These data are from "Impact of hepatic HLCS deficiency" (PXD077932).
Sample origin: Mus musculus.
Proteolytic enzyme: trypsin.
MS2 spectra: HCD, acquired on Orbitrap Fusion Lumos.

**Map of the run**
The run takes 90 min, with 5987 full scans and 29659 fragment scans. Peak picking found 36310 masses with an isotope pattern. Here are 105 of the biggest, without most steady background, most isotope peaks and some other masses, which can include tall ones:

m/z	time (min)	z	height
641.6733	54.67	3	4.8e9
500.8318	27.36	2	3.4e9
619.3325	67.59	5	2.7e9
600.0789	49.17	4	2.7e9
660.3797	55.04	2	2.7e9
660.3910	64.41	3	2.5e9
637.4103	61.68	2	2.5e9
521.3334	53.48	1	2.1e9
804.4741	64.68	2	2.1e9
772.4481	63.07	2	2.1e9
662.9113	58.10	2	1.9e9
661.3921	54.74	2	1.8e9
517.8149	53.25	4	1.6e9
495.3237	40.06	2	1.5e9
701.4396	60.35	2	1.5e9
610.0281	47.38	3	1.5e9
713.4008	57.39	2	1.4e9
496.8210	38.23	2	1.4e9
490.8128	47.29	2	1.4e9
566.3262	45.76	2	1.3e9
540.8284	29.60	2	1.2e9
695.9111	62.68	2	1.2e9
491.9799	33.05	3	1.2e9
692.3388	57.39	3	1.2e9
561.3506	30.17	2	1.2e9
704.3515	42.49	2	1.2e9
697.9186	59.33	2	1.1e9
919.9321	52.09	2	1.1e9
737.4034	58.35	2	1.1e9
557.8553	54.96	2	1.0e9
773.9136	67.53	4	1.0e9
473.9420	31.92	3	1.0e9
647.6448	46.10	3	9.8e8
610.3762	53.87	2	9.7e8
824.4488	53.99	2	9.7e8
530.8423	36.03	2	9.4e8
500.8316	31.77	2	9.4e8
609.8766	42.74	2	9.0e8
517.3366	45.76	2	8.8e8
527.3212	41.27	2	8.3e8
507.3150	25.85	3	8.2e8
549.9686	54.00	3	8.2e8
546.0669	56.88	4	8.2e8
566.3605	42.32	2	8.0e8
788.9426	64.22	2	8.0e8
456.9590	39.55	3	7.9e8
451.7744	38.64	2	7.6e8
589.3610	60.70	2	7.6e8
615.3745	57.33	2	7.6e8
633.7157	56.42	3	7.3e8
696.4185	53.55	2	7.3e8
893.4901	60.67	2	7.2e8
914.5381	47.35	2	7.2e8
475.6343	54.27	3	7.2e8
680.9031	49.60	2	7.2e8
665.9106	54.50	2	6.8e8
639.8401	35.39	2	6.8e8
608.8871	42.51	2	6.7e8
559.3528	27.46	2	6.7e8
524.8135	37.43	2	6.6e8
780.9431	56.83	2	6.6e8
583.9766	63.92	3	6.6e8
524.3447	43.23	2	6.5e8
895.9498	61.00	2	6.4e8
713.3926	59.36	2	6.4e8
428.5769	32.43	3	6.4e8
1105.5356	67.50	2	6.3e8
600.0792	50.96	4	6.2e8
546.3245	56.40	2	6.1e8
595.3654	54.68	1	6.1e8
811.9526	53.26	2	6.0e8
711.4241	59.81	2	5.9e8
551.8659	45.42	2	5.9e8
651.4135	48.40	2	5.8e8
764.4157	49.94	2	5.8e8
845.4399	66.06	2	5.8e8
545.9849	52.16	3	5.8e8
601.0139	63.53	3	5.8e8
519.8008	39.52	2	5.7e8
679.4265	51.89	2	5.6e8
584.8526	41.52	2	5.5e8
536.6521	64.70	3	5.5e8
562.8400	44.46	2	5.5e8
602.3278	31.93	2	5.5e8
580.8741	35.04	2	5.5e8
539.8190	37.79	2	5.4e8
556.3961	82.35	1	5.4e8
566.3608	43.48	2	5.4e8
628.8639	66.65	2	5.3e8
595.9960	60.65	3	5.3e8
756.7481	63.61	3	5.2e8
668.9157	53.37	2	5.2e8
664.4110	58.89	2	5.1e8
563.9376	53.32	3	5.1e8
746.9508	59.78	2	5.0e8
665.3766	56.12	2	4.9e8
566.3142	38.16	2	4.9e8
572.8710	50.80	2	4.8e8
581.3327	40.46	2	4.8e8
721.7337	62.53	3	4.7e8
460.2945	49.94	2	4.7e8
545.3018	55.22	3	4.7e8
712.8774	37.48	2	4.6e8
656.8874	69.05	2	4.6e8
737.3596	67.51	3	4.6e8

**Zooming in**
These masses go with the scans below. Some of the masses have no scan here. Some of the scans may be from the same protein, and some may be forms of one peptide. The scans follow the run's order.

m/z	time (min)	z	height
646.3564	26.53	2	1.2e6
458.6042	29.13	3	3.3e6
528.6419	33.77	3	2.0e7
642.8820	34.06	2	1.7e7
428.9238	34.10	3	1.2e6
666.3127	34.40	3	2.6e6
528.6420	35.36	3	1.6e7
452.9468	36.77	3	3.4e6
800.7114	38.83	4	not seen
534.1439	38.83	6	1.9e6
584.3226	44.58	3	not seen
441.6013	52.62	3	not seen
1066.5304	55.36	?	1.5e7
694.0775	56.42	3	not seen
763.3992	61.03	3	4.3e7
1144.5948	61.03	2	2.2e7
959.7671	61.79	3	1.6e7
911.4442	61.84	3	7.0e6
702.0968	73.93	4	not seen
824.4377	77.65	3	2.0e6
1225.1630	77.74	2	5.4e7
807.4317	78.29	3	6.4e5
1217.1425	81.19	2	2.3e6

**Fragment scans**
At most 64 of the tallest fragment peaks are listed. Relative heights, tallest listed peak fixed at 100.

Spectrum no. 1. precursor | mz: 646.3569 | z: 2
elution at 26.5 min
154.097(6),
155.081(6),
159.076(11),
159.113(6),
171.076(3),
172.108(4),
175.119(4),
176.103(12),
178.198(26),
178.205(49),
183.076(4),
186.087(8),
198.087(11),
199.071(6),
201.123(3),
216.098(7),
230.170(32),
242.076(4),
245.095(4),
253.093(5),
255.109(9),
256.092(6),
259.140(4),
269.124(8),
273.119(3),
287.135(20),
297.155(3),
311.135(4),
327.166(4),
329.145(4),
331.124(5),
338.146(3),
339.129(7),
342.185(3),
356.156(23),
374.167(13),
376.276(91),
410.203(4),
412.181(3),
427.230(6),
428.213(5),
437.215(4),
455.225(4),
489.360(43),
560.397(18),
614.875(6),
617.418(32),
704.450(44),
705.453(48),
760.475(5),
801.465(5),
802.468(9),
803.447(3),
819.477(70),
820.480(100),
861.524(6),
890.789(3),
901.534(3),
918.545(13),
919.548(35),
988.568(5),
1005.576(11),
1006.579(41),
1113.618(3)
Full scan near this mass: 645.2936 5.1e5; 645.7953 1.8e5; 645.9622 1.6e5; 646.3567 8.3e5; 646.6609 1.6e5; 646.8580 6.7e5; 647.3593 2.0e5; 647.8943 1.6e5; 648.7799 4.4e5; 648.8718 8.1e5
Annotated peaks:
- 159.076: b2
- 186.087: GQ internal
- 198.087: QS-H2O internal
- 216.098: QS internal
- 230.170: tag ion
- 255.109: GQS-H2O internal
- 259.140: a3
- 269.124: b3-H2O
- 273.119: GQS internal
- 287.135: b3
- 331.124: DSGA internal
- 356.156: b4-H2O
- 374.167: b4
- 376.276: y1
- 455.225: b5-H2O
- 489.360: y2
- 560.397: y3
- 617.418: y4
- 704.450: y5
- 801.465: y6-H2O
- 819.477: y6
- 918.545: y7
- 1005.576: y8
Leading candidate: TGQSVDSGAIK(tmt) - 99%
From: Golgi-associated PDZ and coiled-coil motif-containing protein (Gopc, Q8BH60)

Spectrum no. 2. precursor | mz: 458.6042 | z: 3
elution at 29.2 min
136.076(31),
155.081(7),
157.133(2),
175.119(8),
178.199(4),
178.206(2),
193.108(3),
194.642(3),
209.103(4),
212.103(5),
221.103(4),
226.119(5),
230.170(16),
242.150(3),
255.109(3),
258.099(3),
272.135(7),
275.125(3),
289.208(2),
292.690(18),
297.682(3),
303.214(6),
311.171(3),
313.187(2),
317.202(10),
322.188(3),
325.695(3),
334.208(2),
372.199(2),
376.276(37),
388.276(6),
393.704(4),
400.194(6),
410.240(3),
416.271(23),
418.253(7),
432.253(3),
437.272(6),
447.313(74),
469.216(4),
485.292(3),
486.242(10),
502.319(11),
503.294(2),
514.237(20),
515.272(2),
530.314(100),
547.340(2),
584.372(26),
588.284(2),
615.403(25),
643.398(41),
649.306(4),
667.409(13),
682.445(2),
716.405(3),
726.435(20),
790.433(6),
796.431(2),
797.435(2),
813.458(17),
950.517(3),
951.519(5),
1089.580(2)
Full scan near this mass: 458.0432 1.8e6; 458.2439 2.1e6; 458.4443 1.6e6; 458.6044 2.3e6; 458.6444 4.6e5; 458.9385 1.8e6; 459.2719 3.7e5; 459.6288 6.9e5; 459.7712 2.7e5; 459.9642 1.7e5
Annotated peaks:
- 209.103: HA internal
- 230.170: tag ion
- 289.208: a1
- 292.690: y3 2+
- 317.202: b1
- 376.276: y1
- 388.276: a2
- 416.271: b2
- 437.272: precursor-CH4SO 3+
- 447.313: y2
- 502.319: a3
- 530.314: b3
- 584.372: y3
- 615.403: a4
- 643.398: b4
- 667.409: y4-CH4SO
- 726.435: b5-CH4SO
- 790.433: b5
Leading candidate: (tmt)-SVNIM(ox)HAK(tmt) - 99%
From: Cytochrome P450 CYP4F13 (Cyp4f13, Q99N19)

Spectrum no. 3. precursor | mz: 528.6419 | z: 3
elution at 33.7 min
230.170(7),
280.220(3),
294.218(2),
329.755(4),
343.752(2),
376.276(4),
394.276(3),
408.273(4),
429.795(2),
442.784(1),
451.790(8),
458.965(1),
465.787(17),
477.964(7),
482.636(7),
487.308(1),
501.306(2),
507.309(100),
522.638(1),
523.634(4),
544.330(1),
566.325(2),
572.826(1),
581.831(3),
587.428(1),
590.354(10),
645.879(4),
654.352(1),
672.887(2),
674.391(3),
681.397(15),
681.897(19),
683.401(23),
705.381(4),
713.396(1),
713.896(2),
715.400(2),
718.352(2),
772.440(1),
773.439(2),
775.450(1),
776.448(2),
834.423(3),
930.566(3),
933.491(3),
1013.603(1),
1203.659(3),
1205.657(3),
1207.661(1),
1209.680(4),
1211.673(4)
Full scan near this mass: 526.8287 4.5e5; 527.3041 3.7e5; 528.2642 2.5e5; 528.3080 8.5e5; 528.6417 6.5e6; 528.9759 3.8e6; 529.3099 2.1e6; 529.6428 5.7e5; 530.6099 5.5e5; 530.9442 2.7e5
Annotated peaks:
- 230.170: tag ion
- 294.218: b1 2+
- 343.752: b2 2+
- 376.276: y1
- 408.273: b3 2+
- 465.787: b4 2+
- 507.309: precursor-CH4SO 3+
- 522.638: precursor-H2O 3+
- 587.428: b1
- 590.354: y3-CH4SO
- 654.352: y3
- 705.381: y4-CH4SO
- 834.423: y5-CH4SO
- 930.566: b4
- 933.491: y6-CH4SO
- 1013.603: b5-CH4SO
Leading candidate: (tmt)-K(tmt)VEDM(ox)MK(tmt) - 85%; alternatively (tmt)-K(tmt)VEDMM(ox)K(tmt) - 10%
The site of the modification is ambiguous.
From: Elongation factor 2 (Eef2, P58252)

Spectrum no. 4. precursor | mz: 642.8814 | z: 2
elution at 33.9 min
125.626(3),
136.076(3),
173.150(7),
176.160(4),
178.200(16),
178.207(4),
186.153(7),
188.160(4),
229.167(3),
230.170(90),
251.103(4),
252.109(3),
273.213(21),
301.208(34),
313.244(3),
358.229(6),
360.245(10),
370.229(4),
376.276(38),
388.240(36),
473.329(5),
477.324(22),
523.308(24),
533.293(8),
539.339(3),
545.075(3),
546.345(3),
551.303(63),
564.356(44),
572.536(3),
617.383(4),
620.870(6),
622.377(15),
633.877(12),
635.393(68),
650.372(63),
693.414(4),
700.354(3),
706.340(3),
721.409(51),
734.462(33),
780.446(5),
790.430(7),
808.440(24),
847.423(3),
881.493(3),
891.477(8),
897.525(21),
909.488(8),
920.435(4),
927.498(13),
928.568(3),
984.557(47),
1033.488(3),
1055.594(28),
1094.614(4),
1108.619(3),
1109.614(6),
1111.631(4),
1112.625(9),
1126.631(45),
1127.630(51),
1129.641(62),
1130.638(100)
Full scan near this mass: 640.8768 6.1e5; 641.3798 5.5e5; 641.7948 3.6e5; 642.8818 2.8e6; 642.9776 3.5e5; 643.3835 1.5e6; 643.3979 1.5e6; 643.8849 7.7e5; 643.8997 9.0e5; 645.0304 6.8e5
Annotated peaks:
- 136.076: immonium Y
- 230.170: tag ion
- 251.103: SY internal
- 273.213: a1
- 301.208: b1
- 360.245: a2
- 370.229: b2-H2O
- 376.276: y1
- 388.240: b2
- 477.324: y2
- 523.308: a3
- 533.293: b3-H2O
- 546.345: y3-H2O
- 551.303: b3
- 564.356: y3
- 617.383: y4-H2O
- 622.377: a4
- 633.877: precursor-H2O 2+
- 635.393: y4
- 650.372: b4
- 693.414: a5
- 721.409: b5
- 734.462: y5
- 780.446: a6
- 790.430: b6-H2O
- 808.440: b6
- 881.493: a7
- 891.477: b7-H2O
- 897.525: y6
- 909.488: b7
- 984.557: y7
Leading candidate: (tmt)-ASYVASTK(tmt) - 99%
From: Catenin alpha-1 (Ctnna1, P26231) (or a close relative)

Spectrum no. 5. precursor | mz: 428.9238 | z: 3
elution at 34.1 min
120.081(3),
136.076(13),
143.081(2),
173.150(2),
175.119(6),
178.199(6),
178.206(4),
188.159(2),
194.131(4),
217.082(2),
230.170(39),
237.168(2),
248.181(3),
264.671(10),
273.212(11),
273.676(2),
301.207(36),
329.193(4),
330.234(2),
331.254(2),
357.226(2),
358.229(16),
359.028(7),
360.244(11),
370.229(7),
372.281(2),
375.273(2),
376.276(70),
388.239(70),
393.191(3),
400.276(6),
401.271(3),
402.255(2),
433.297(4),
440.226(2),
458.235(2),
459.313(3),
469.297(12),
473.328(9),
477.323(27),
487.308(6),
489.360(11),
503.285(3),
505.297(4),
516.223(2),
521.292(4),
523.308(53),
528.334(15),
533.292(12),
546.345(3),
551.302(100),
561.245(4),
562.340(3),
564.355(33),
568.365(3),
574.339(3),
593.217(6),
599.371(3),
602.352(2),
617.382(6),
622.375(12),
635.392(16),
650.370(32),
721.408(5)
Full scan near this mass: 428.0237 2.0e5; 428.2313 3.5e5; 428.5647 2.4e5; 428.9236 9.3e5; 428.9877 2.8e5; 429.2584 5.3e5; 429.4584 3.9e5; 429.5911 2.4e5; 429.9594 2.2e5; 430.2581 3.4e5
The same neutral mass as scan 4, at another charge and at about the same time. The peaks in common include scan 4's b2, b3, b4, b5, y1, y2, y3 and y4.
Annotated peaks:
- 136.076: immonium Y
- 230.170: tag ion
- 273.212: a1
- 273.676: y3-H2O 2+
- 301.207: b1
- 360.244: a2
- 370.229: b2-H2O
- 376.276: y1
- 388.239: b2
- 459.313: y2-H2O
- 477.323: y2
- 523.308: a3
- 533.292: b3-H2O
- 546.345: y3-H2O
- 551.302: b3
- 564.355: y3
- 617.382: y4-H2O
- 622.375: a4
- 635.392: y4
- 650.370: b4
- 721.408: b5
Leading candidate: (tmt)-ASYVASTK(tmt) - 99%
From: Catenin alpha-1 (Ctnna1, P26231) (or a close relative)

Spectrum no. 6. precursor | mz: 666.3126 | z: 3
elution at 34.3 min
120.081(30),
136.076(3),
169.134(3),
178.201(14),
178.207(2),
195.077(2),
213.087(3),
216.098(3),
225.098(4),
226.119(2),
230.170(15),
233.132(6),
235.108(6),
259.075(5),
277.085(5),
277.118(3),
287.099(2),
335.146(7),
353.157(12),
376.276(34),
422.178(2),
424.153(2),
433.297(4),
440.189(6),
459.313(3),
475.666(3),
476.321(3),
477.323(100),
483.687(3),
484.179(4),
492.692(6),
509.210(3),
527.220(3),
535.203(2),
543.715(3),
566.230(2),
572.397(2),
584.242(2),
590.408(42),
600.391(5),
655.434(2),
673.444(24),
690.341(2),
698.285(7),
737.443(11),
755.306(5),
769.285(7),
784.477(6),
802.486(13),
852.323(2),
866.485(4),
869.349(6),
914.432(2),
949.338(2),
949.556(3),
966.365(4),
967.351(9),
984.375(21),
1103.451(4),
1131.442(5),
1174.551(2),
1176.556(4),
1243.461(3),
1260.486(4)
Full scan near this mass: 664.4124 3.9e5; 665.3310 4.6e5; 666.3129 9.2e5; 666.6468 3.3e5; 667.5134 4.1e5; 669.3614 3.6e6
Annotated peaks:
- 120.081: immonium F
- 216.098: b2
- 225.098: HS internal
- 230.170: tag ion
- 259.075: EM(ox)-H2O internal
- 277.085: EM(ox) internal
- 277.118: FE internal
- 287.099: GND internal
- 335.146: b3-H2O
- 353.157: b3
- 376.276: y1
- 422.178: b4-H2O
- 424.153: FEM(ox) internal
- 440.189: b4
- 459.313: y2-H2O
- 477.323: y2
- 483.687: b10-H2O 2+
- 484.179: b10-NH3 2+
- 492.692: b10 2+
- 509.210: b5-H2O
- 527.220: b5
- 566.230: b11 2+
- 572.397: y3-H2O
- 584.242: b6
- 590.408: y3
- 673.444: y4-CH4SO
- 698.285: b7
- 737.443: y4
- 755.306: b8
- 802.486: y5-CH4SO
- 852.323: b9-NH3
- 866.485: y5
- 869.349: b9
- 949.556: y6-CH4SO
- 966.365: b10-H2O
- 967.351: b10-NH3
- 984.375: b10
- 1103.451: a11
- 1131.442: b11
- 1243.461: b12-NH3
- 1260.486: b12
Leading candidate: SQHSSGNGNDFEM(ox)ITK(tmt) - 99%
From: Translocation protein SEC62 (Sec62, Q8BU14)

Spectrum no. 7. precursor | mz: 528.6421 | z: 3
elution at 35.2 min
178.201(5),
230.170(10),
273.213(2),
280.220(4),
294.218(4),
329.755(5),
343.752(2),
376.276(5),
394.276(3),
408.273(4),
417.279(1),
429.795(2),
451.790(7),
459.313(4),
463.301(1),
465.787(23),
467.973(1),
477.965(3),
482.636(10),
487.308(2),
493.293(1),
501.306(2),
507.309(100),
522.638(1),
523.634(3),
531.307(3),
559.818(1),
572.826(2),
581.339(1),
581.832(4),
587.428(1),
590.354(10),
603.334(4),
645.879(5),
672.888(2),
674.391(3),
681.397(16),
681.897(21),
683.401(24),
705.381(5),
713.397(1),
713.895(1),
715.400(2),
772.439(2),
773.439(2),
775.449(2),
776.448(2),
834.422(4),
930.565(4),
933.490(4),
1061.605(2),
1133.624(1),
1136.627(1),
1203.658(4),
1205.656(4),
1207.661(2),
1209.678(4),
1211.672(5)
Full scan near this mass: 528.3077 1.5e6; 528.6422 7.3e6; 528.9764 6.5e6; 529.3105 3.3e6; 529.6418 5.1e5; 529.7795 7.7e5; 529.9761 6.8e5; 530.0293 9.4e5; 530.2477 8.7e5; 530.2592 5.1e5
The same precursor as scan 3. A modification may sit on another residue here, which would move the fragments between the two sites. Shared peaks include that scan's b1, b1 2+, b2 2+, b3 2+, b4, b4 2+ and y1.
Annotated peaks:
- 230.170: tag ion
- 294.218: b1 2+
- 343.752: b2 2+
- 376.276: y1
- 408.273: b3 2+
- 459.313: y2-CH4SO
- 465.787: b4 2+
- 507.309: precursor-CH4SO 3+
- 522.638: precursor-H2O 3+
- 531.307: b5 2+
- 587.428: b1
- 590.354: y3-CH4SO
- 705.381: y4-CH4SO
- 834.422: y5-CH4SO
- 930.565: b4
- 933.490: y6-CH4SO
- 1061.605: b5
Leading candidate: (tmt)-K(tmt)VEDMM(ox)K(tmt) - 70%; alternatively (tmt)-K(tmt)VEDM(ox)MK(tmt) - 20%
The site of the modification is ambiguous.
From: Elongation factor 2 (Eef2, P58252)

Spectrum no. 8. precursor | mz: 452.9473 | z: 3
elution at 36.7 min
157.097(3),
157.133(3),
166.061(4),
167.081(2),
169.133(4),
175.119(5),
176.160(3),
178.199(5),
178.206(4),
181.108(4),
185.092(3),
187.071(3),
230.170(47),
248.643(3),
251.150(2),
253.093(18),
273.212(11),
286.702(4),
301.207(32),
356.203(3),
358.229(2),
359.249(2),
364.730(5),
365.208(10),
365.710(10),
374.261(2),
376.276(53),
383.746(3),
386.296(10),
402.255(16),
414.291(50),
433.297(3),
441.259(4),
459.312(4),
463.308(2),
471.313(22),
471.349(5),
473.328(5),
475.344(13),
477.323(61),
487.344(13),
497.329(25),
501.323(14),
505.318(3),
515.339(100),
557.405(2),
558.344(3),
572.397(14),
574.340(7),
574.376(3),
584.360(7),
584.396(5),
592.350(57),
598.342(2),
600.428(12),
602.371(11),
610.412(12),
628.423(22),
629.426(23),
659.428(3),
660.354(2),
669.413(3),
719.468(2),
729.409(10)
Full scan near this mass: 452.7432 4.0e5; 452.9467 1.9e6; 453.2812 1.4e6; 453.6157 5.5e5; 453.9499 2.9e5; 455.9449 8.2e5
Annotated peaks:
- 230.170: tag ion
- 251.150: IH internal
- 253.093: HD internal
- 273.212: a1
- 301.207: b1
- 356.203: y4-H2O 2+
- 359.249: y1-NH3
- 365.208: y4 2+
- 376.276: y1
- 386.296: a2
- 414.291: b2
- 459.312: y2-H2O
- 477.323: y2
- 487.344: a3
- 497.329: b3-H2O
- 515.339: b3
- 574.340: y3-H2O
- 592.350: y3
- 600.428: a4
- 610.412: b4-H2O
- 628.423: b4
- 729.409: y4
Leading candidate: (tmt)-ALTIHDTK(tmt) - 99%
From: Ubiquitin-like modifier-activating enzyme 6 (Uba6, Q8C7R4)

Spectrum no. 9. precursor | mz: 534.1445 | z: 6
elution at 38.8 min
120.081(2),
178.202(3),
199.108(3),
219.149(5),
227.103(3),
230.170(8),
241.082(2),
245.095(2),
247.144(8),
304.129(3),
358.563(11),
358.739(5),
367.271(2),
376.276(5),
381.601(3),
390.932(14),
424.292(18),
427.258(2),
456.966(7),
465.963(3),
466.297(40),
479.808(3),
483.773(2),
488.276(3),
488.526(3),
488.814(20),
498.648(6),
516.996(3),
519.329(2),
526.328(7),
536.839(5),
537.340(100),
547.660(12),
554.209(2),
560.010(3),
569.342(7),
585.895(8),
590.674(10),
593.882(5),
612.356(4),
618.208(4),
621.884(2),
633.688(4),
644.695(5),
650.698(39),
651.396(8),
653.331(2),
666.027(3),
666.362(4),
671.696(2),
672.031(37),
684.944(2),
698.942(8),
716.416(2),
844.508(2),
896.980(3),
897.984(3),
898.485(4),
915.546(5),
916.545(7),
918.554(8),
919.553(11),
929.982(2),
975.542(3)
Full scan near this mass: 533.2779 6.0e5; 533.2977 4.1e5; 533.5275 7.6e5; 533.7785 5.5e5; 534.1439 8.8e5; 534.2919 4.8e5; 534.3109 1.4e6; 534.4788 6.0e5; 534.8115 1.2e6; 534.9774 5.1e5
Annotated peaks:
- 199.108: EP-CO internal
- 227.103: EP internal
- 230.170: tag ion
- 245.095: PM(ox) internal
- 358.563: y5 3+
- 358.739: b2 2+
- 367.271: y2 2+
- 376.276: y1
- 390.932: b4 3+
- 424.292: y3 2+
- 466.297: b6 3+
- 479.808: y4-H2O 2+
- 488.814: y4 2+
- 498.648: b7 3+
- 537.340: y5 2+
- 547.660: b8 3+
- 585.895: b4 2+
- 590.674: b9 3+
- 593.882: y6 2+
- 618.208: PM(ox)EED internal
- 633.688: b10 3+
- 651.396: y7 2+
- 672.031: b11 3+
- 698.942: b6 2+
Leading candidate: (tmt)-K(tmt)EPK(tmt)PEPM(ox)EEDLPENK(tmt)K(tmt) - 99%
From: Stress-induced-phosphoprotein 1 (Stip1, Q60864)

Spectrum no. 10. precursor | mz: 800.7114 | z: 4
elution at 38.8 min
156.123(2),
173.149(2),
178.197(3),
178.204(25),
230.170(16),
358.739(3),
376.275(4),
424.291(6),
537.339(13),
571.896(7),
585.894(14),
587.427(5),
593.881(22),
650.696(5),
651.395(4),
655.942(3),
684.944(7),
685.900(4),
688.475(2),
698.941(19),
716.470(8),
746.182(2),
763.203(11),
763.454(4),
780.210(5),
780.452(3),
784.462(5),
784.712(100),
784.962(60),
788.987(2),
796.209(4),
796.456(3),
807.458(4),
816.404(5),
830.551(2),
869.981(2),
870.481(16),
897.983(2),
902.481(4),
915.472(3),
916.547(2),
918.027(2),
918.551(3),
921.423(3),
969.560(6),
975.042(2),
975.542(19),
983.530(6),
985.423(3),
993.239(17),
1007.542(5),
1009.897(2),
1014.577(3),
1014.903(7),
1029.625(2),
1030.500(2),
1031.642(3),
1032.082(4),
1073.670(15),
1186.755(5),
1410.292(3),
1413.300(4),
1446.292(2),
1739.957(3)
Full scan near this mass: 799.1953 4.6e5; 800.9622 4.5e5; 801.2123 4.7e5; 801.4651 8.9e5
The same neutral mass as scan 9, at another charge and at about the same time. The peaks in common include that scan's b2 2+, b4 2+, b6 2+, y1, y3 2+, y5 2+, y6 2+ and y7 2+.
Annotated peaks:
- 230.170: tag ion
- 358.739: b2 2+
- 376.275: y1
- 424.291: y3 2+
- 537.339: y5 2+
- 585.894: b4 2+
- 587.427: b1
- 593.881: y6 2+
- 651.395: y7 2+
- 688.475: a2
- 698.941: b6 2+
- 716.470: b2
- 784.712: precursor-CH4SO 4+
- 784.962: precursor-CH4SO 4+ isotope
- 796.209: precursor-H2O 4+
- 796.456: precursor-H2O 4+ isotope
- 830.551: y3-NH3
- 870.481: y11-CH4SO 2+
- 902.481: y11 2+
- 1007.542: b11 2+
- 1073.670: y5
- 1186.755: y6
- 1739.957: y11-CH4SO
Leading candidate: (tmt)-K(tmt)EPK(tmt)PEPM(ox)EEDLPENK(tmt)K(tmt) - 99%
From: Stress-induced-phosphoprotein 1 (Stip1, Q60864)

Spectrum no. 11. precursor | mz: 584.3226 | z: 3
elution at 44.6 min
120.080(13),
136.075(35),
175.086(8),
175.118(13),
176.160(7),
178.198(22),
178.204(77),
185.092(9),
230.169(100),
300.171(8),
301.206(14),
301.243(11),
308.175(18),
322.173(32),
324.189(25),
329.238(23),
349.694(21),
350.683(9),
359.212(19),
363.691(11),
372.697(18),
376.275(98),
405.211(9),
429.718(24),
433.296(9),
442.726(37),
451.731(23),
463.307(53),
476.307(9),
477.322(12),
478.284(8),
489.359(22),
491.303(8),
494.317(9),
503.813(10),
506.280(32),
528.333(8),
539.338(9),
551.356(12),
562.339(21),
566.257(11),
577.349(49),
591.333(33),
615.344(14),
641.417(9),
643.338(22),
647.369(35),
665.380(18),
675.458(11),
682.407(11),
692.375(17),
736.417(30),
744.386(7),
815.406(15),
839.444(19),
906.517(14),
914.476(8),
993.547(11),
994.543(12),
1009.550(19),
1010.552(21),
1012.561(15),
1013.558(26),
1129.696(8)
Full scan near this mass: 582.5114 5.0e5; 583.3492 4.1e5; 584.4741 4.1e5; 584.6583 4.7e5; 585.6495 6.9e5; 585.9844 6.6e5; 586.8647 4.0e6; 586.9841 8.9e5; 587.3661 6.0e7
Annotated peaks:
- 120.080: immonium F
- 230.169: tag ion
- 322.173: b3 2+
- 324.189: y3-H2O 2+
- 359.212: b1
- 363.691: b4-H2O 2+
- 372.697: b4 2+
- 376.275: y1
- 442.726: b6-H2O 2+
- 451.731: b6 2+
- 463.307: y2
- 478.284: a2
- 506.280: b2
- 615.344: a3
- 643.338: b3
- 647.369: y3-H2O
- 665.380: y3
- 736.417: y4
- 744.386: b4
- 906.517: y6
Leading candidate: (tmt)-EFHTTGLAW(ox)SK(tmt) - 90%
From: Adenylyl cyclase-associated protein 1 (Cap1, P40124)

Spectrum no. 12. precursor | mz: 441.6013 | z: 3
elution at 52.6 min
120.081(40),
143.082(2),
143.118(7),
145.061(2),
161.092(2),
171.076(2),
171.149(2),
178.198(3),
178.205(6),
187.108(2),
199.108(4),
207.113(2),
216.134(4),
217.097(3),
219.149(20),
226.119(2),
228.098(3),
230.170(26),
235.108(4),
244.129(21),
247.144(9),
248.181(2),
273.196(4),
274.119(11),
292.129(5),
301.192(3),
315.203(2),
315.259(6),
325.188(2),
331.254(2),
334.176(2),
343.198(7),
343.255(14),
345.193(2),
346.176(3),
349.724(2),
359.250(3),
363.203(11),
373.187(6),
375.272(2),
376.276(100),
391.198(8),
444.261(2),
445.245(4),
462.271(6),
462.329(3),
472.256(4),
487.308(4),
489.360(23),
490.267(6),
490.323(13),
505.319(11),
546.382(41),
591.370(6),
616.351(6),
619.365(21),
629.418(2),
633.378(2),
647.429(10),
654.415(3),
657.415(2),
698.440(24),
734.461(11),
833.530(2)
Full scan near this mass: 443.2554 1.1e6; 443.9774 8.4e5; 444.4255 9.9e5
Annotated peaks:
- 120.081: immonium F
- 145.061: SG internal
- 187.108: VS internal
- 207.113: FS-CO internal
- 217.097: FS-H2O internal
- 219.149: a2
- 226.119: SGV-H2O internal
- 230.170: tag ion
- 235.108: FS internal
- 244.129: SGV internal
- 247.144: b2
- 274.119: FSG-H2O internal
- 292.129: FSG internal
- 334.176: b3
- 343.198: SGVV internal
- 359.250: y1-NH3
- 363.203: a4
- 373.187: b4-H2O
- 376.276: y1
- 391.198: b4
- 462.271: a5
- 472.256: b5-H2O
- 489.360: y2
- 490.267: b5
- 546.382: y3
- 629.418: y4-H2O
- 647.429: y4
- 734.461: y5
- 833.530: y6
Leading candidate: VFSGVVSTGLK(tmt) - 99%
From: Elongation factor 2 (Eef2, P58252)

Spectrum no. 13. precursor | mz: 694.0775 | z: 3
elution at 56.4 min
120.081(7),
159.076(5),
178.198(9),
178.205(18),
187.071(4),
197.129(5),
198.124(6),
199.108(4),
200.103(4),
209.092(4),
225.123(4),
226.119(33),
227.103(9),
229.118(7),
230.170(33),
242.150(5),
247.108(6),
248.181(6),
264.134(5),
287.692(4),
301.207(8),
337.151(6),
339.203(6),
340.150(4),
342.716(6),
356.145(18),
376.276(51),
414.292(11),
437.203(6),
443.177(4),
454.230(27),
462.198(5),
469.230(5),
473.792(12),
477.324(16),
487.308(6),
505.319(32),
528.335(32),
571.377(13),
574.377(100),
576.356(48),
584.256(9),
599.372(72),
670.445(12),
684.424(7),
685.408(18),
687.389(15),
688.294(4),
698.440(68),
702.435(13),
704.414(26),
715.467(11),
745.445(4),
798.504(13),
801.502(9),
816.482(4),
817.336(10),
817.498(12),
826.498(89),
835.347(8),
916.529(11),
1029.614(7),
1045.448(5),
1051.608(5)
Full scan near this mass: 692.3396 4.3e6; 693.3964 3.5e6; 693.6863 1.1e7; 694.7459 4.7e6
Annotated peaks:
- 198.124: QP-CO internal
- 199.108: PT internal
- 226.119: QP internal
- 229.118: LD internal
- 230.170: tag ion
- 242.150: QL internal
- 287.692: y3 2+
- 301.207: b1
- 339.203: PQL internal
- 342.716: y4-H2O 2+
- 376.276: y1
- 414.292: b2
- 454.230: PQLD internal
- 477.324: y2
- 528.335: b3
- 571.377: a4
- 574.377: y3
- 599.372: b4
- 670.445: a5
- 684.424: y4-H2O
- 685.408: y4-NH3
- 698.440: b5
- 702.435: y4
- 798.504: a6
- 801.502: y5
- 826.498: b6
- 916.529: y6
- 1029.614: y7
- 1051.608: b8
Leading candidate: (tmt)-ALNAVQPQLDVQPTK(tmt) - 99%
From: Lipoyl amidotransferase LIPT1, mitochondrial (Lipt1, Q8VCM4)

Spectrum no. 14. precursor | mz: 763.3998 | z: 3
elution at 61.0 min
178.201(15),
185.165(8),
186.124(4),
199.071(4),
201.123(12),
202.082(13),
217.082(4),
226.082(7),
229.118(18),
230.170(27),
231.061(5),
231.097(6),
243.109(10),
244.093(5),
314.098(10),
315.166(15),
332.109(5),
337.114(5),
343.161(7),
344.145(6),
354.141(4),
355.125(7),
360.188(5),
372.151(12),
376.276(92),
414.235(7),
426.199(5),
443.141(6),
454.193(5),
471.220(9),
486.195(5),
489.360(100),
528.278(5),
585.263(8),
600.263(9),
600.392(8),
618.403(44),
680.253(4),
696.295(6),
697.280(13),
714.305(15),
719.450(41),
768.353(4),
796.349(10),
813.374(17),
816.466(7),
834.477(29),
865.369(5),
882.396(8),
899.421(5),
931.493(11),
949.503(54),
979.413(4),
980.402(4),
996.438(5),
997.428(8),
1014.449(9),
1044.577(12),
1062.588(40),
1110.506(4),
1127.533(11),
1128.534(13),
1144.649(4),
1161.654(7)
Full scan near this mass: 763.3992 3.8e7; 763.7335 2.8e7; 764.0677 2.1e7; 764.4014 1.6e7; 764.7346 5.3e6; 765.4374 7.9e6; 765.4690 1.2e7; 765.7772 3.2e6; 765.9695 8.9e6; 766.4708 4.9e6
Annotated peaks:
- 199.071: DT-H2O internal
- 201.123: a2
- 202.082: SN internal
- 217.082: DT internal
- 226.082: EN-H2O internal
- 229.118: b2
- 230.170: tag ion
- 231.061: DD internal
- 231.097: TE internal
- 243.109: NQ internal
- 244.093: EN internal
- 314.098: DDT-H2O internal
- 315.166: a3
- 332.109: DDT internal
- 343.161: b3
- 344.145: IDD internal
- 354.141: ENQ-H2O internal
- 372.151: ENQ internal
- 376.276: y1
- 414.235: VSNL internal
- 454.193: b4-NH3
- 471.220: b4
- 486.195: NQEN internal
- 489.360: y2
- 600.263: b5
- 600.392: y3-H2O
- 618.403: y3
- 696.295: b6-H2O
- 697.280: b6-NH3
- 714.305: b6
- 719.450: y4
- 796.349: b7-NH3
- 813.374: b7
- 816.466: y5-H2O
- 834.477: y5
- 882.396: b8-H2O
- 931.493: y6-H2O
- 949.503: y6
- 996.438: b9-H2O
- 997.428: b9-NH3
- 1014.449: b9
- 1044.577: y7-H2O
- 1062.588: y7
- 1110.506: b10-NH3
- 1127.533: b10
- 1128.534: b10 isotope
- 1161.654: y8
Leading candidate: VENQENVSNLVIDDTELK(tmt) - 99%
From: Adenylyl cyclase-associated protein 1 (Cap1, P40124)

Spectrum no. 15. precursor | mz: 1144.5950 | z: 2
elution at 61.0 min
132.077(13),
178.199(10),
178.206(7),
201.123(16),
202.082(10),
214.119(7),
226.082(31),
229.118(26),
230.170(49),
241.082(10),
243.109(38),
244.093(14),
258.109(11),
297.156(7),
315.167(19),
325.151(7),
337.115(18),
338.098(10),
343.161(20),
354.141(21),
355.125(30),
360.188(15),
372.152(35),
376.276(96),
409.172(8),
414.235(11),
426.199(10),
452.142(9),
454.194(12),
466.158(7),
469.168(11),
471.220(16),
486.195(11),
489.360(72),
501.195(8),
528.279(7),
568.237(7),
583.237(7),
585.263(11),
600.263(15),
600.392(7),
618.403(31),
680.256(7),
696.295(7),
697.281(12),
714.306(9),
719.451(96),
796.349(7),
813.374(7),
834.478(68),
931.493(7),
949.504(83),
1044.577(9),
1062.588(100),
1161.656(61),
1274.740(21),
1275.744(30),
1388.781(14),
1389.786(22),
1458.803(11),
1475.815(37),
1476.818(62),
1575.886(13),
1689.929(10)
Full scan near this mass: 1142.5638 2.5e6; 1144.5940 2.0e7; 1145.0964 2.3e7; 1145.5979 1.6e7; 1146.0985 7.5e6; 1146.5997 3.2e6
Same neutral mass as scan 14, at another charge and at about the same time. Recurring here: that scan's y1, y2, y3, y4, y5, y6, y7 and y8.
Annotated peaks:
- 201.123: a2
- 202.082: SN internal
- 214.119: NV internal
- 226.082: EN-H2O internal
- 229.118: b2
- 230.170: tag ion
- 243.109: NQ internal
- 244.093: EN internal
- 258.109: QE internal
- 315.167: a3
- 325.151: b3-H2O
- 343.161: b3
- 354.141: ENQ-H2O internal
- 372.152: ENQ internal
- 376.276: y1
- 414.235: VSNL internal
- 454.194: b4-NH3
- 471.220: b4
- 486.195: NQEN internal
- 489.360: y2
- 501.195: ENQE internal
- 583.237: b5-NH3
- 600.263: b5
- 600.392: y3-H2O
- 618.403: y3
- 696.295: b6-H2O
- 697.281: b6-NH3
- 714.306: b6
- 719.451: y4
- 796.349: b7-NH3
- 813.374: b7
- 834.478: y5
- 931.493: y6-H2O
- 949.504: y6
- 1044.577: y7-H2O
- 1062.588: y7
- 1161.656: y8
- 1274.740: y9
- 1275.744: y9 isotope
- 1388.781: y10
- 1389.786: y10 isotope
- 1475.815: y11
- 1476.818: y11 isotope
Leading candidate: VENQENVSNLVIDDTELK(tmt) - 99%
From: Adenylyl cyclase-associated protein 1 (Cap1, P40124)

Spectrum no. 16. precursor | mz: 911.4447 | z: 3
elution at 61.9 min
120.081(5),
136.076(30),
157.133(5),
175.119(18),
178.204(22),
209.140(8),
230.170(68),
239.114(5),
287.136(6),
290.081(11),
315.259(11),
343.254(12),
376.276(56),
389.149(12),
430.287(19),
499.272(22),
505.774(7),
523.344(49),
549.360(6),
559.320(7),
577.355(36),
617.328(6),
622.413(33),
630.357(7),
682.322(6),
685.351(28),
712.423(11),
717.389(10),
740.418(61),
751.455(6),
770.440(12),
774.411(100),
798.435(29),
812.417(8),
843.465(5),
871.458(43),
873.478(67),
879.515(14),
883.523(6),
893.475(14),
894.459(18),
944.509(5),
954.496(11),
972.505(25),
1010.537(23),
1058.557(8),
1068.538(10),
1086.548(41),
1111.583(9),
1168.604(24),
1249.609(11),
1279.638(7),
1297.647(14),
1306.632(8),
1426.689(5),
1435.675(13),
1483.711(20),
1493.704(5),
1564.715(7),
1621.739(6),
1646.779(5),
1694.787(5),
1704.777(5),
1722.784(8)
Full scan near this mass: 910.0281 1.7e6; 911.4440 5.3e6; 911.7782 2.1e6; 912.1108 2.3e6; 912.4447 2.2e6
Annotated peaks:
- 120.081: immonium F
- 136.076: immonium Y
- 175.119: y1
- 230.170: tag ion
- 239.114: TH internal
- 287.136: y2-NH3
- 315.259: a1
- 343.254: b1
- 430.287: b2
- 505.774: y10 2+
- 549.360: a3
- 559.320: y5
- 577.355: b3
- 630.357: y6
- 712.423: a4
- 717.389: y7
- 740.418: b4
- 774.411: y8
- 843.465: a5
- 871.458: b5
- 873.478: y9
- 944.509: a6
- 954.496: b6-H2O
- 972.505: b6
- 1010.537: y10
- 1058.557: a7
- 1068.538: b7-H2O
- 1086.548: b7
- 1111.583: y11
- 1168.604: y12
- 1249.609: b8
- 1279.638: y13-H2O
- 1297.647: y13
- 1306.632: b9
- 1426.689: y14
- 1435.675: b10
- 1483.711: y15
- 1564.715: b11
- 1621.739: b12
- 1646.779: y16
- 1694.787: a13
- 1704.777: b13-H2O
- 1722.784: b13
Leading candidate: (tmt)-ISFYMTNYGEEGTHVGSAAALER - 99%
From: 2-oxoisovalerate dehydrogenase subunit alpha, mitochondrial (Bckdha, P50136)

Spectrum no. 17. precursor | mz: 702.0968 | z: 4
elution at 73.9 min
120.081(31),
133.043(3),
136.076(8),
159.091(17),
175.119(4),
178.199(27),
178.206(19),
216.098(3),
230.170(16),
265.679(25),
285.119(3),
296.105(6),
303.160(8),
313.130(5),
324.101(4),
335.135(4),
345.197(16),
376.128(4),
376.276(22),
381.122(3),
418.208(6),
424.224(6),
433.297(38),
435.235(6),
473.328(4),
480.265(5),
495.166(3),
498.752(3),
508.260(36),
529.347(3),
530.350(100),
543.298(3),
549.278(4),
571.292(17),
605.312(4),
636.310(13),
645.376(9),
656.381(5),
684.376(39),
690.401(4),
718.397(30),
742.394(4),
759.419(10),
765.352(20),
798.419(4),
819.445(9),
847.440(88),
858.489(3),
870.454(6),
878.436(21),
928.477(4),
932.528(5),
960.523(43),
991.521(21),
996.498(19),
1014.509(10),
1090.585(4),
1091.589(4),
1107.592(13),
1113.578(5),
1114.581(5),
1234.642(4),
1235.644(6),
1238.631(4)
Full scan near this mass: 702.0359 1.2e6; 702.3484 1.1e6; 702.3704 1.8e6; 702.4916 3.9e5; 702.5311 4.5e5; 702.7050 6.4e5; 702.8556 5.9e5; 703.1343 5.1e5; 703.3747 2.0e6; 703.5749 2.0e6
Annotated peaks:
- 120.081: immonium F
- 133.043: immonium C(cam)
- 136.076: immonium Y
- 216.098: SQ internal
- 230.170: tag ion
- 265.679: y3 2+
- 296.105: C(cam)Y-CO internal
- 324.101: C(cam)Y internal
- 335.135: YGN internal
- 345.197: b1
- 376.128: SQC(cam) internal
- 376.276: y1
- 381.122: C(cam)YG internal
- 433.297: y2
- 480.265: a2
- 495.166: C(cam)YGN internal
- 508.260: b2
- 530.350: y3
- 605.312: b3
- 645.376: y4
- 690.401: a4
- 718.397: b4
- 742.394: y5-NH3
- 759.419: y5
- 819.445: a5
- 847.440: b5
- 858.489: y6
- 932.528: a6
- 960.523: b6
- 1107.592: b7
- 1238.631: b8
Leading candidate: (tmt)-DYPLELFMSQC(cam)YGNVNDPGK(tmt) - 99%
From: 2-oxoisovalerate dehydrogenase subunit alpha, mitochondrial (Bckdha, P50136)
Probable co-eluting peptide: (tmt)-DPELWGSVLLESNPYR (3+, m/z 702.04): y1 175.119, y3 435.235, y4 549.278, b3 571.292, y5 636.310, b4 684.376, y6 765.352, b5 870.454, y7 878.436, y8 991.521, b7 1014.509, y9 1090.585, b8 1113.578, y11 1234.642

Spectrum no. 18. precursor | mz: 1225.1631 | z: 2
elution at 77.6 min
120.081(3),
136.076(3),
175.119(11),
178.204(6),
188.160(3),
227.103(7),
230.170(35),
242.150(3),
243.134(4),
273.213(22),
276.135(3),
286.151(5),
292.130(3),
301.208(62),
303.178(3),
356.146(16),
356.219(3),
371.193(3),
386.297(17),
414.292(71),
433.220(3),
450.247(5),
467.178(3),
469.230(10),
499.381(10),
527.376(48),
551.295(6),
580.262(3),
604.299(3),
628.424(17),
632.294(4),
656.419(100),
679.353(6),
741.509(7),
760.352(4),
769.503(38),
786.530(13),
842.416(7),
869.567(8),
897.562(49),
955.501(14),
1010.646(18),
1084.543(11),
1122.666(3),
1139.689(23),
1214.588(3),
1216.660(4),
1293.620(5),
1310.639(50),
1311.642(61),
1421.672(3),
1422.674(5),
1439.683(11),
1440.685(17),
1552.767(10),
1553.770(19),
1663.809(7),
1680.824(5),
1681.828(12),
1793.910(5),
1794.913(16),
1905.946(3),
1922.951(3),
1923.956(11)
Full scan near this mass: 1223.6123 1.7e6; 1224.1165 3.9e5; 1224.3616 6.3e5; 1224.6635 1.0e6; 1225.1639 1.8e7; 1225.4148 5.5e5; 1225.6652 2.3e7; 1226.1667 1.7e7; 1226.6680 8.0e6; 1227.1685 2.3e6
Annotated peaks:
- 120.081: immonium F
- 136.076: immonium Y
- 175.119: y1
- 227.103: EP internal
- 230.170: tag ion
- 242.150: LQ internal
- 243.134: LE internal
- 273.213: a1
- 276.135: FQ internal
- 286.151: y2-NH3
- 292.130: YQ internal
- 301.208: b1
- 303.178: y2
- 356.146: EPE internal
- 356.219: LLE internal
- 371.193: ELQ internal
- 386.297: a2
- 414.292: b2
- 433.220: y3-NH3
- 450.247: y3
- 469.230: LEPE internal
- 499.381: a3
- 527.376: b3
- 551.295: y4
- 628.424: a4
- 632.294: PEELY internal
- 656.419: b4
- 679.353: y5
- 741.509: a5
- 760.352: PEELYQ internal
- 769.503: b5
- 842.416: y6
- 869.567: a6
- 897.562: b6
- 955.501: y7
- 1010.646: b7
- 1084.543: y8
- 1122.666: b8-NH3
- 1139.689: b8
- 1216.660: precursor-NH3 2+
- 1293.620: y10-NH3
- 1310.639: y10
- 1311.642: y10 isotope
- 1421.672: y11-H2O
- 1422.674: y11-H2O isotope
- 1439.683: y11
- 1440.685: y11 isotope
- 1552.767: y12
- 1663.809: y13-NH3
- 1680.824: y13
- 1793.910: y14
- 1922.951: y15
Leading candidate: (tmt)-ALLELQLEPEELYQTFQR - 50%; alternatively (tmt)-ALLELQLEPEEIYQTFQR - 50%
Mass alone cannot separate the I and L versions.
From: Elongation factor 2 (Eef2, P58252)

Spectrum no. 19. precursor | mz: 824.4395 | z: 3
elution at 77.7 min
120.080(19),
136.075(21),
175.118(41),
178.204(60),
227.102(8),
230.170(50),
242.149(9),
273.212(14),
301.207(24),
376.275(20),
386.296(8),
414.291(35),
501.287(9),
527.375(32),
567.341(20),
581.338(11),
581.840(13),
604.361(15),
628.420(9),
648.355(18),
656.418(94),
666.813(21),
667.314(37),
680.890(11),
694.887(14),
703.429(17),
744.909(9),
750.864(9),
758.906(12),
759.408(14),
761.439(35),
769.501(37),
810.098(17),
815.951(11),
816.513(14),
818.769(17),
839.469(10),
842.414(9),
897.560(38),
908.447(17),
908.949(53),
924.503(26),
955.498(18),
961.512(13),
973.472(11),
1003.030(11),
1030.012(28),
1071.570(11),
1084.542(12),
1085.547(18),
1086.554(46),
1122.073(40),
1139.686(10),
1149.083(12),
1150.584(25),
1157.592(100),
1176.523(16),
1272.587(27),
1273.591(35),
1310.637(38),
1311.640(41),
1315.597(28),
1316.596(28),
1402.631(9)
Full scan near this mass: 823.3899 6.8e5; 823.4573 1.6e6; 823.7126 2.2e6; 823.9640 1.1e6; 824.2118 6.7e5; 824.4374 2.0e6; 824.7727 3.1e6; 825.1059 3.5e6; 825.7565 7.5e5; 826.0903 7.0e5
Annotated peaks:
- 120.080: immonium F
- 136.075: immonium Y
- 175.118: y1
- 230.170: tag ion
- 273.212: a1
- 301.207: b1
- 386.296: a2
- 414.291: b2
- 527.375: b3
- 628.420: a4
- 656.418: b4
- 769.501: b5
- 818.769: precursor-NH3 3+
- 842.414: y6
- 897.560: b6
- 908.447: y14 2+
- 955.498: y7
- 1084.542: y8
- 1310.637: y10
- 1311.640: y10 isotope
Leading candidate: (tmt)-ALLELQLEPEELYQTFQR, carrying a sodium ion in place of a proton (+21.982 Da) at an undetermined site - 45%; alternatively (tmt)-ALLELQLEPEEIYQTFQR plus a sodium ion in place of a proton (+21.982 Da), site not determined - 45%
Mass alone cannot separate the I and L versions.
From: Elongation factor 2 (Eef2, P58252)

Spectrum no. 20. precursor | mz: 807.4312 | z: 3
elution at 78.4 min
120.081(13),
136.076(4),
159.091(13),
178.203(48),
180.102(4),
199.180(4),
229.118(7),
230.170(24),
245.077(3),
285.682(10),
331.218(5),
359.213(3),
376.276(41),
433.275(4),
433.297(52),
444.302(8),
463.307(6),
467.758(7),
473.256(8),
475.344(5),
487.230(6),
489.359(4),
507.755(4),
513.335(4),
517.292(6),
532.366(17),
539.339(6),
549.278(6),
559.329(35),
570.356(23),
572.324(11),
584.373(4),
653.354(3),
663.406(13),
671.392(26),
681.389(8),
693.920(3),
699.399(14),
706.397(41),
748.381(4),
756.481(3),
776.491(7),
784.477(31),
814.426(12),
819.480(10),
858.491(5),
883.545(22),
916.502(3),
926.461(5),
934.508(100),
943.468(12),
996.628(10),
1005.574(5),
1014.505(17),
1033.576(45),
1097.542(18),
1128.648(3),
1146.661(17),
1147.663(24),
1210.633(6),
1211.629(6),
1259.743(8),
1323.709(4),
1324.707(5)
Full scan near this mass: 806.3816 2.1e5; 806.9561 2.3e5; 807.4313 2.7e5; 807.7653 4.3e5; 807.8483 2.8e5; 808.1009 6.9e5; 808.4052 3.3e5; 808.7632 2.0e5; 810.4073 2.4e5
Annotated peaks:
- 120.081: immonium F
- 229.118: LD internal
- 230.170: tag ion
- 245.077: ED internal
- 285.682: y3 2+
- 331.218: b1
- 376.276: y1
- 433.297: y2
- 444.302: b2
- 507.755: y7 2+
- 559.329: b3
- 570.356: y3
- 681.389: y4-H2O
- 699.399: y4
- 706.397: b4
- 814.426: y5
- 819.480: b5
- 916.502: b6-H2O
- 934.508: b6
- 943.468: y6
- 1014.505: y7
- 1033.576: b7
- 1097.542: y8-CH4SO
- 1128.648: b8-H2O
- 1146.661: b8
- 1147.663: b8 isotope
- 1210.633: y9-CH4SO
- 1211.629: y9-CH4SO isotope
- 1259.743: b9
- 1323.709: y10-CH4SO
- 1324.707: y10-CH4SO isotope
Leading candidate: (tmt)-TLDFIDVLLM(ox)AEDEHGK(tmt) - 99%
From: Cytochrome P450 CYP4F13 (Cyp4f13, Q99N19)

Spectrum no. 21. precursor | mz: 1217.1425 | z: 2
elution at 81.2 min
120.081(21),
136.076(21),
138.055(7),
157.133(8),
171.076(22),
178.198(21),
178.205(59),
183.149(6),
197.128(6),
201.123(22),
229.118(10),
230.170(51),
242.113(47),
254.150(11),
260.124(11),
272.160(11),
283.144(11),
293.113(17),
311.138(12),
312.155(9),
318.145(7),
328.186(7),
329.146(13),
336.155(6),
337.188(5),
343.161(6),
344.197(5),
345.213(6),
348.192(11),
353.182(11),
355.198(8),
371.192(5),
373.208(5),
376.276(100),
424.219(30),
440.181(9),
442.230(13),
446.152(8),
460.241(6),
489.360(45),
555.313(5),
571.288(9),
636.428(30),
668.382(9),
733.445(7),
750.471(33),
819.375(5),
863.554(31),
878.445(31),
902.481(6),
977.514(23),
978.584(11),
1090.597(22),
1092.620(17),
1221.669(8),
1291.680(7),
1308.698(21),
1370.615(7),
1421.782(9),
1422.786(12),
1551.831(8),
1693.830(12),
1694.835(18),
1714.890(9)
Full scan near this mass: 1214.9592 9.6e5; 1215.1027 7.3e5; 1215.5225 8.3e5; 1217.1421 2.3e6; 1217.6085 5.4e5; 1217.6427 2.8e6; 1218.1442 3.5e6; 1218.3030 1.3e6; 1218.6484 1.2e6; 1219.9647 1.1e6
Annotated peaks:
- 120.081: immonium F
- 136.076: immonium Y
- 171.076: b2-H2O
- 201.123: IS internal
- 229.118: DL internal
- 230.170: tag ion
- 242.113: b3-H2O
- 254.150: AIS-H2O internal
- 260.124: b3
- 272.160: AIS internal
- 283.144: FY-CO internal
- 293.113: YE internal
- 311.138: FY internal
- 343.161: NDL internal
- 345.213: a4
- 348.192: SLF internal
- 355.198: b4-H2O
- 373.208: b4
- 376.276: y1
- 440.181: FYE internal
- 442.230: b5-H2O
- 446.152: SEND internal
- 460.241: b5
- 489.360: y2
- 555.313: b6-H2O
- 636.428: y3
- 733.445: y4-NH3
- 750.471: y4
- 863.554: y5
- 978.584: y6
- 1092.620: y7
- 1221.669: y8
- 1291.680: y9-NH3
- 1308.698: y9
- 1421.782: y10
- 1422.786: y10 isotope
Leading candidate: STAISLFYELSENDLNFIK(tmt) - 98%
From: Elongation factor 2 (Eef2, P58252)

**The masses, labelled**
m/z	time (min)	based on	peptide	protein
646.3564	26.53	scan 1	TGQSVDSGAIK(tmt)	Gopc
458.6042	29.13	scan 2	(tmt)-SVNIM(ox)HAK(tmt)	Cyp4f13
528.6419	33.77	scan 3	(tmt)-K(tmt)VEDM(ox)MK(tmt) (site uncertain)	Eef2
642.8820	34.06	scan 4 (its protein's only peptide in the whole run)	(tmt)-ASYVASTK(tmt)	Ctnna1 (or a close relative) (rests on one peptide)
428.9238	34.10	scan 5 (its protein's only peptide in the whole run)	(tmt)-ASYVASTK(tmt)	Ctnna1 (or a close relative) (rests on one peptide)
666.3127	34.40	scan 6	SQHSSGNGNDFEM(ox)ITK(tmt)	Sec62
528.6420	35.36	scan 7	(tmt)-K(tmt)VEDMM(ox)K(tmt) (site uncertain)	Eef2
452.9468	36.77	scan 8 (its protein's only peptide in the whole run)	(tmt)-ALTIHDTK(tmt)	Uba6 (rests on one peptide)
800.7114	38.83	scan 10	(tmt)-K(tmt)EPK(tmt)PEPM(ox)EEDLPENK(tmt)K(tmt)	Stip1
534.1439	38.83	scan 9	(tmt)-K(tmt)EPK(tmt)PEPM(ox)EEDLPENK(tmt)K(tmt)	Stip1
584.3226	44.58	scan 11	(tmt)-EFHTTGLAW(ox)SK(tmt)	Cap1
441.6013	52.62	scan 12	VFSGVVSTGLK(tmt)	Eef2
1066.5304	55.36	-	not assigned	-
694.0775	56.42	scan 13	(tmt)-ALNAVQPQLDVQPTK(tmt)	Lipt1
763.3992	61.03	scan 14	VENQENVSNLVIDDTELK(tmt)	Cap1
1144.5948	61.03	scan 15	VENQENVSNLVIDDTELK(tmt)	Cap1
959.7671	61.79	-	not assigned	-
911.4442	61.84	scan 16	(tmt)-ISFYMTNYGEEGTHVGSAAALER	Bckdha
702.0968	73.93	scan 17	(tmt)-DYPLELFMSQC(cam)YGNVNDPGK(tmt)	Bckdha
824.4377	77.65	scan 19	(tmt)-ALLELQLEPEELYQTFQR plus a sodium ion in place of a proton (+21.982 Da), site not determined (I or L uncertain)	Eef2
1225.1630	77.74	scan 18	(tmt)-ALLELQLEPEELYQTFQR (I or L uncertain)	Eef2
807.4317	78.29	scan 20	(tmt)-TLDFIDVLLM(ox)AEDEHGK(tmt)	Cyp4f13
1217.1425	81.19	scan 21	STAISLFYELSENDLNFIK(tmt)	Eef2

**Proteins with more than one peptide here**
- Scans 2 and 20: 2 peptides of Cytochrome P450 CYP4F13 (Cyp4f13, Q99N19). These scans cover residues 170-177 and 294-310 of its 523 residues.
- Scans 3, 7, 12, 18, 19 and 21: 4 peptides of Elongation factor 2 (Eef2, P58252). These scans cover residues 72-90, 163-180, 252-258 and 416-426 of its 858 residues.
- Scans 11, 14 and 15: 2 peptides of Adenylyl cyclase-associated protein 1 (Cap1, P40124). These scans cover residues 198-208 and 330-347 of its 474 residues.
- Scans 16 and 17: 2 peptides of 2-oxoisovalerate dehydrogenase subunit alpha, mitochondrial (Bckdha, P50136). These scans cover residues 125-147 and 165-184 of its 442 residues.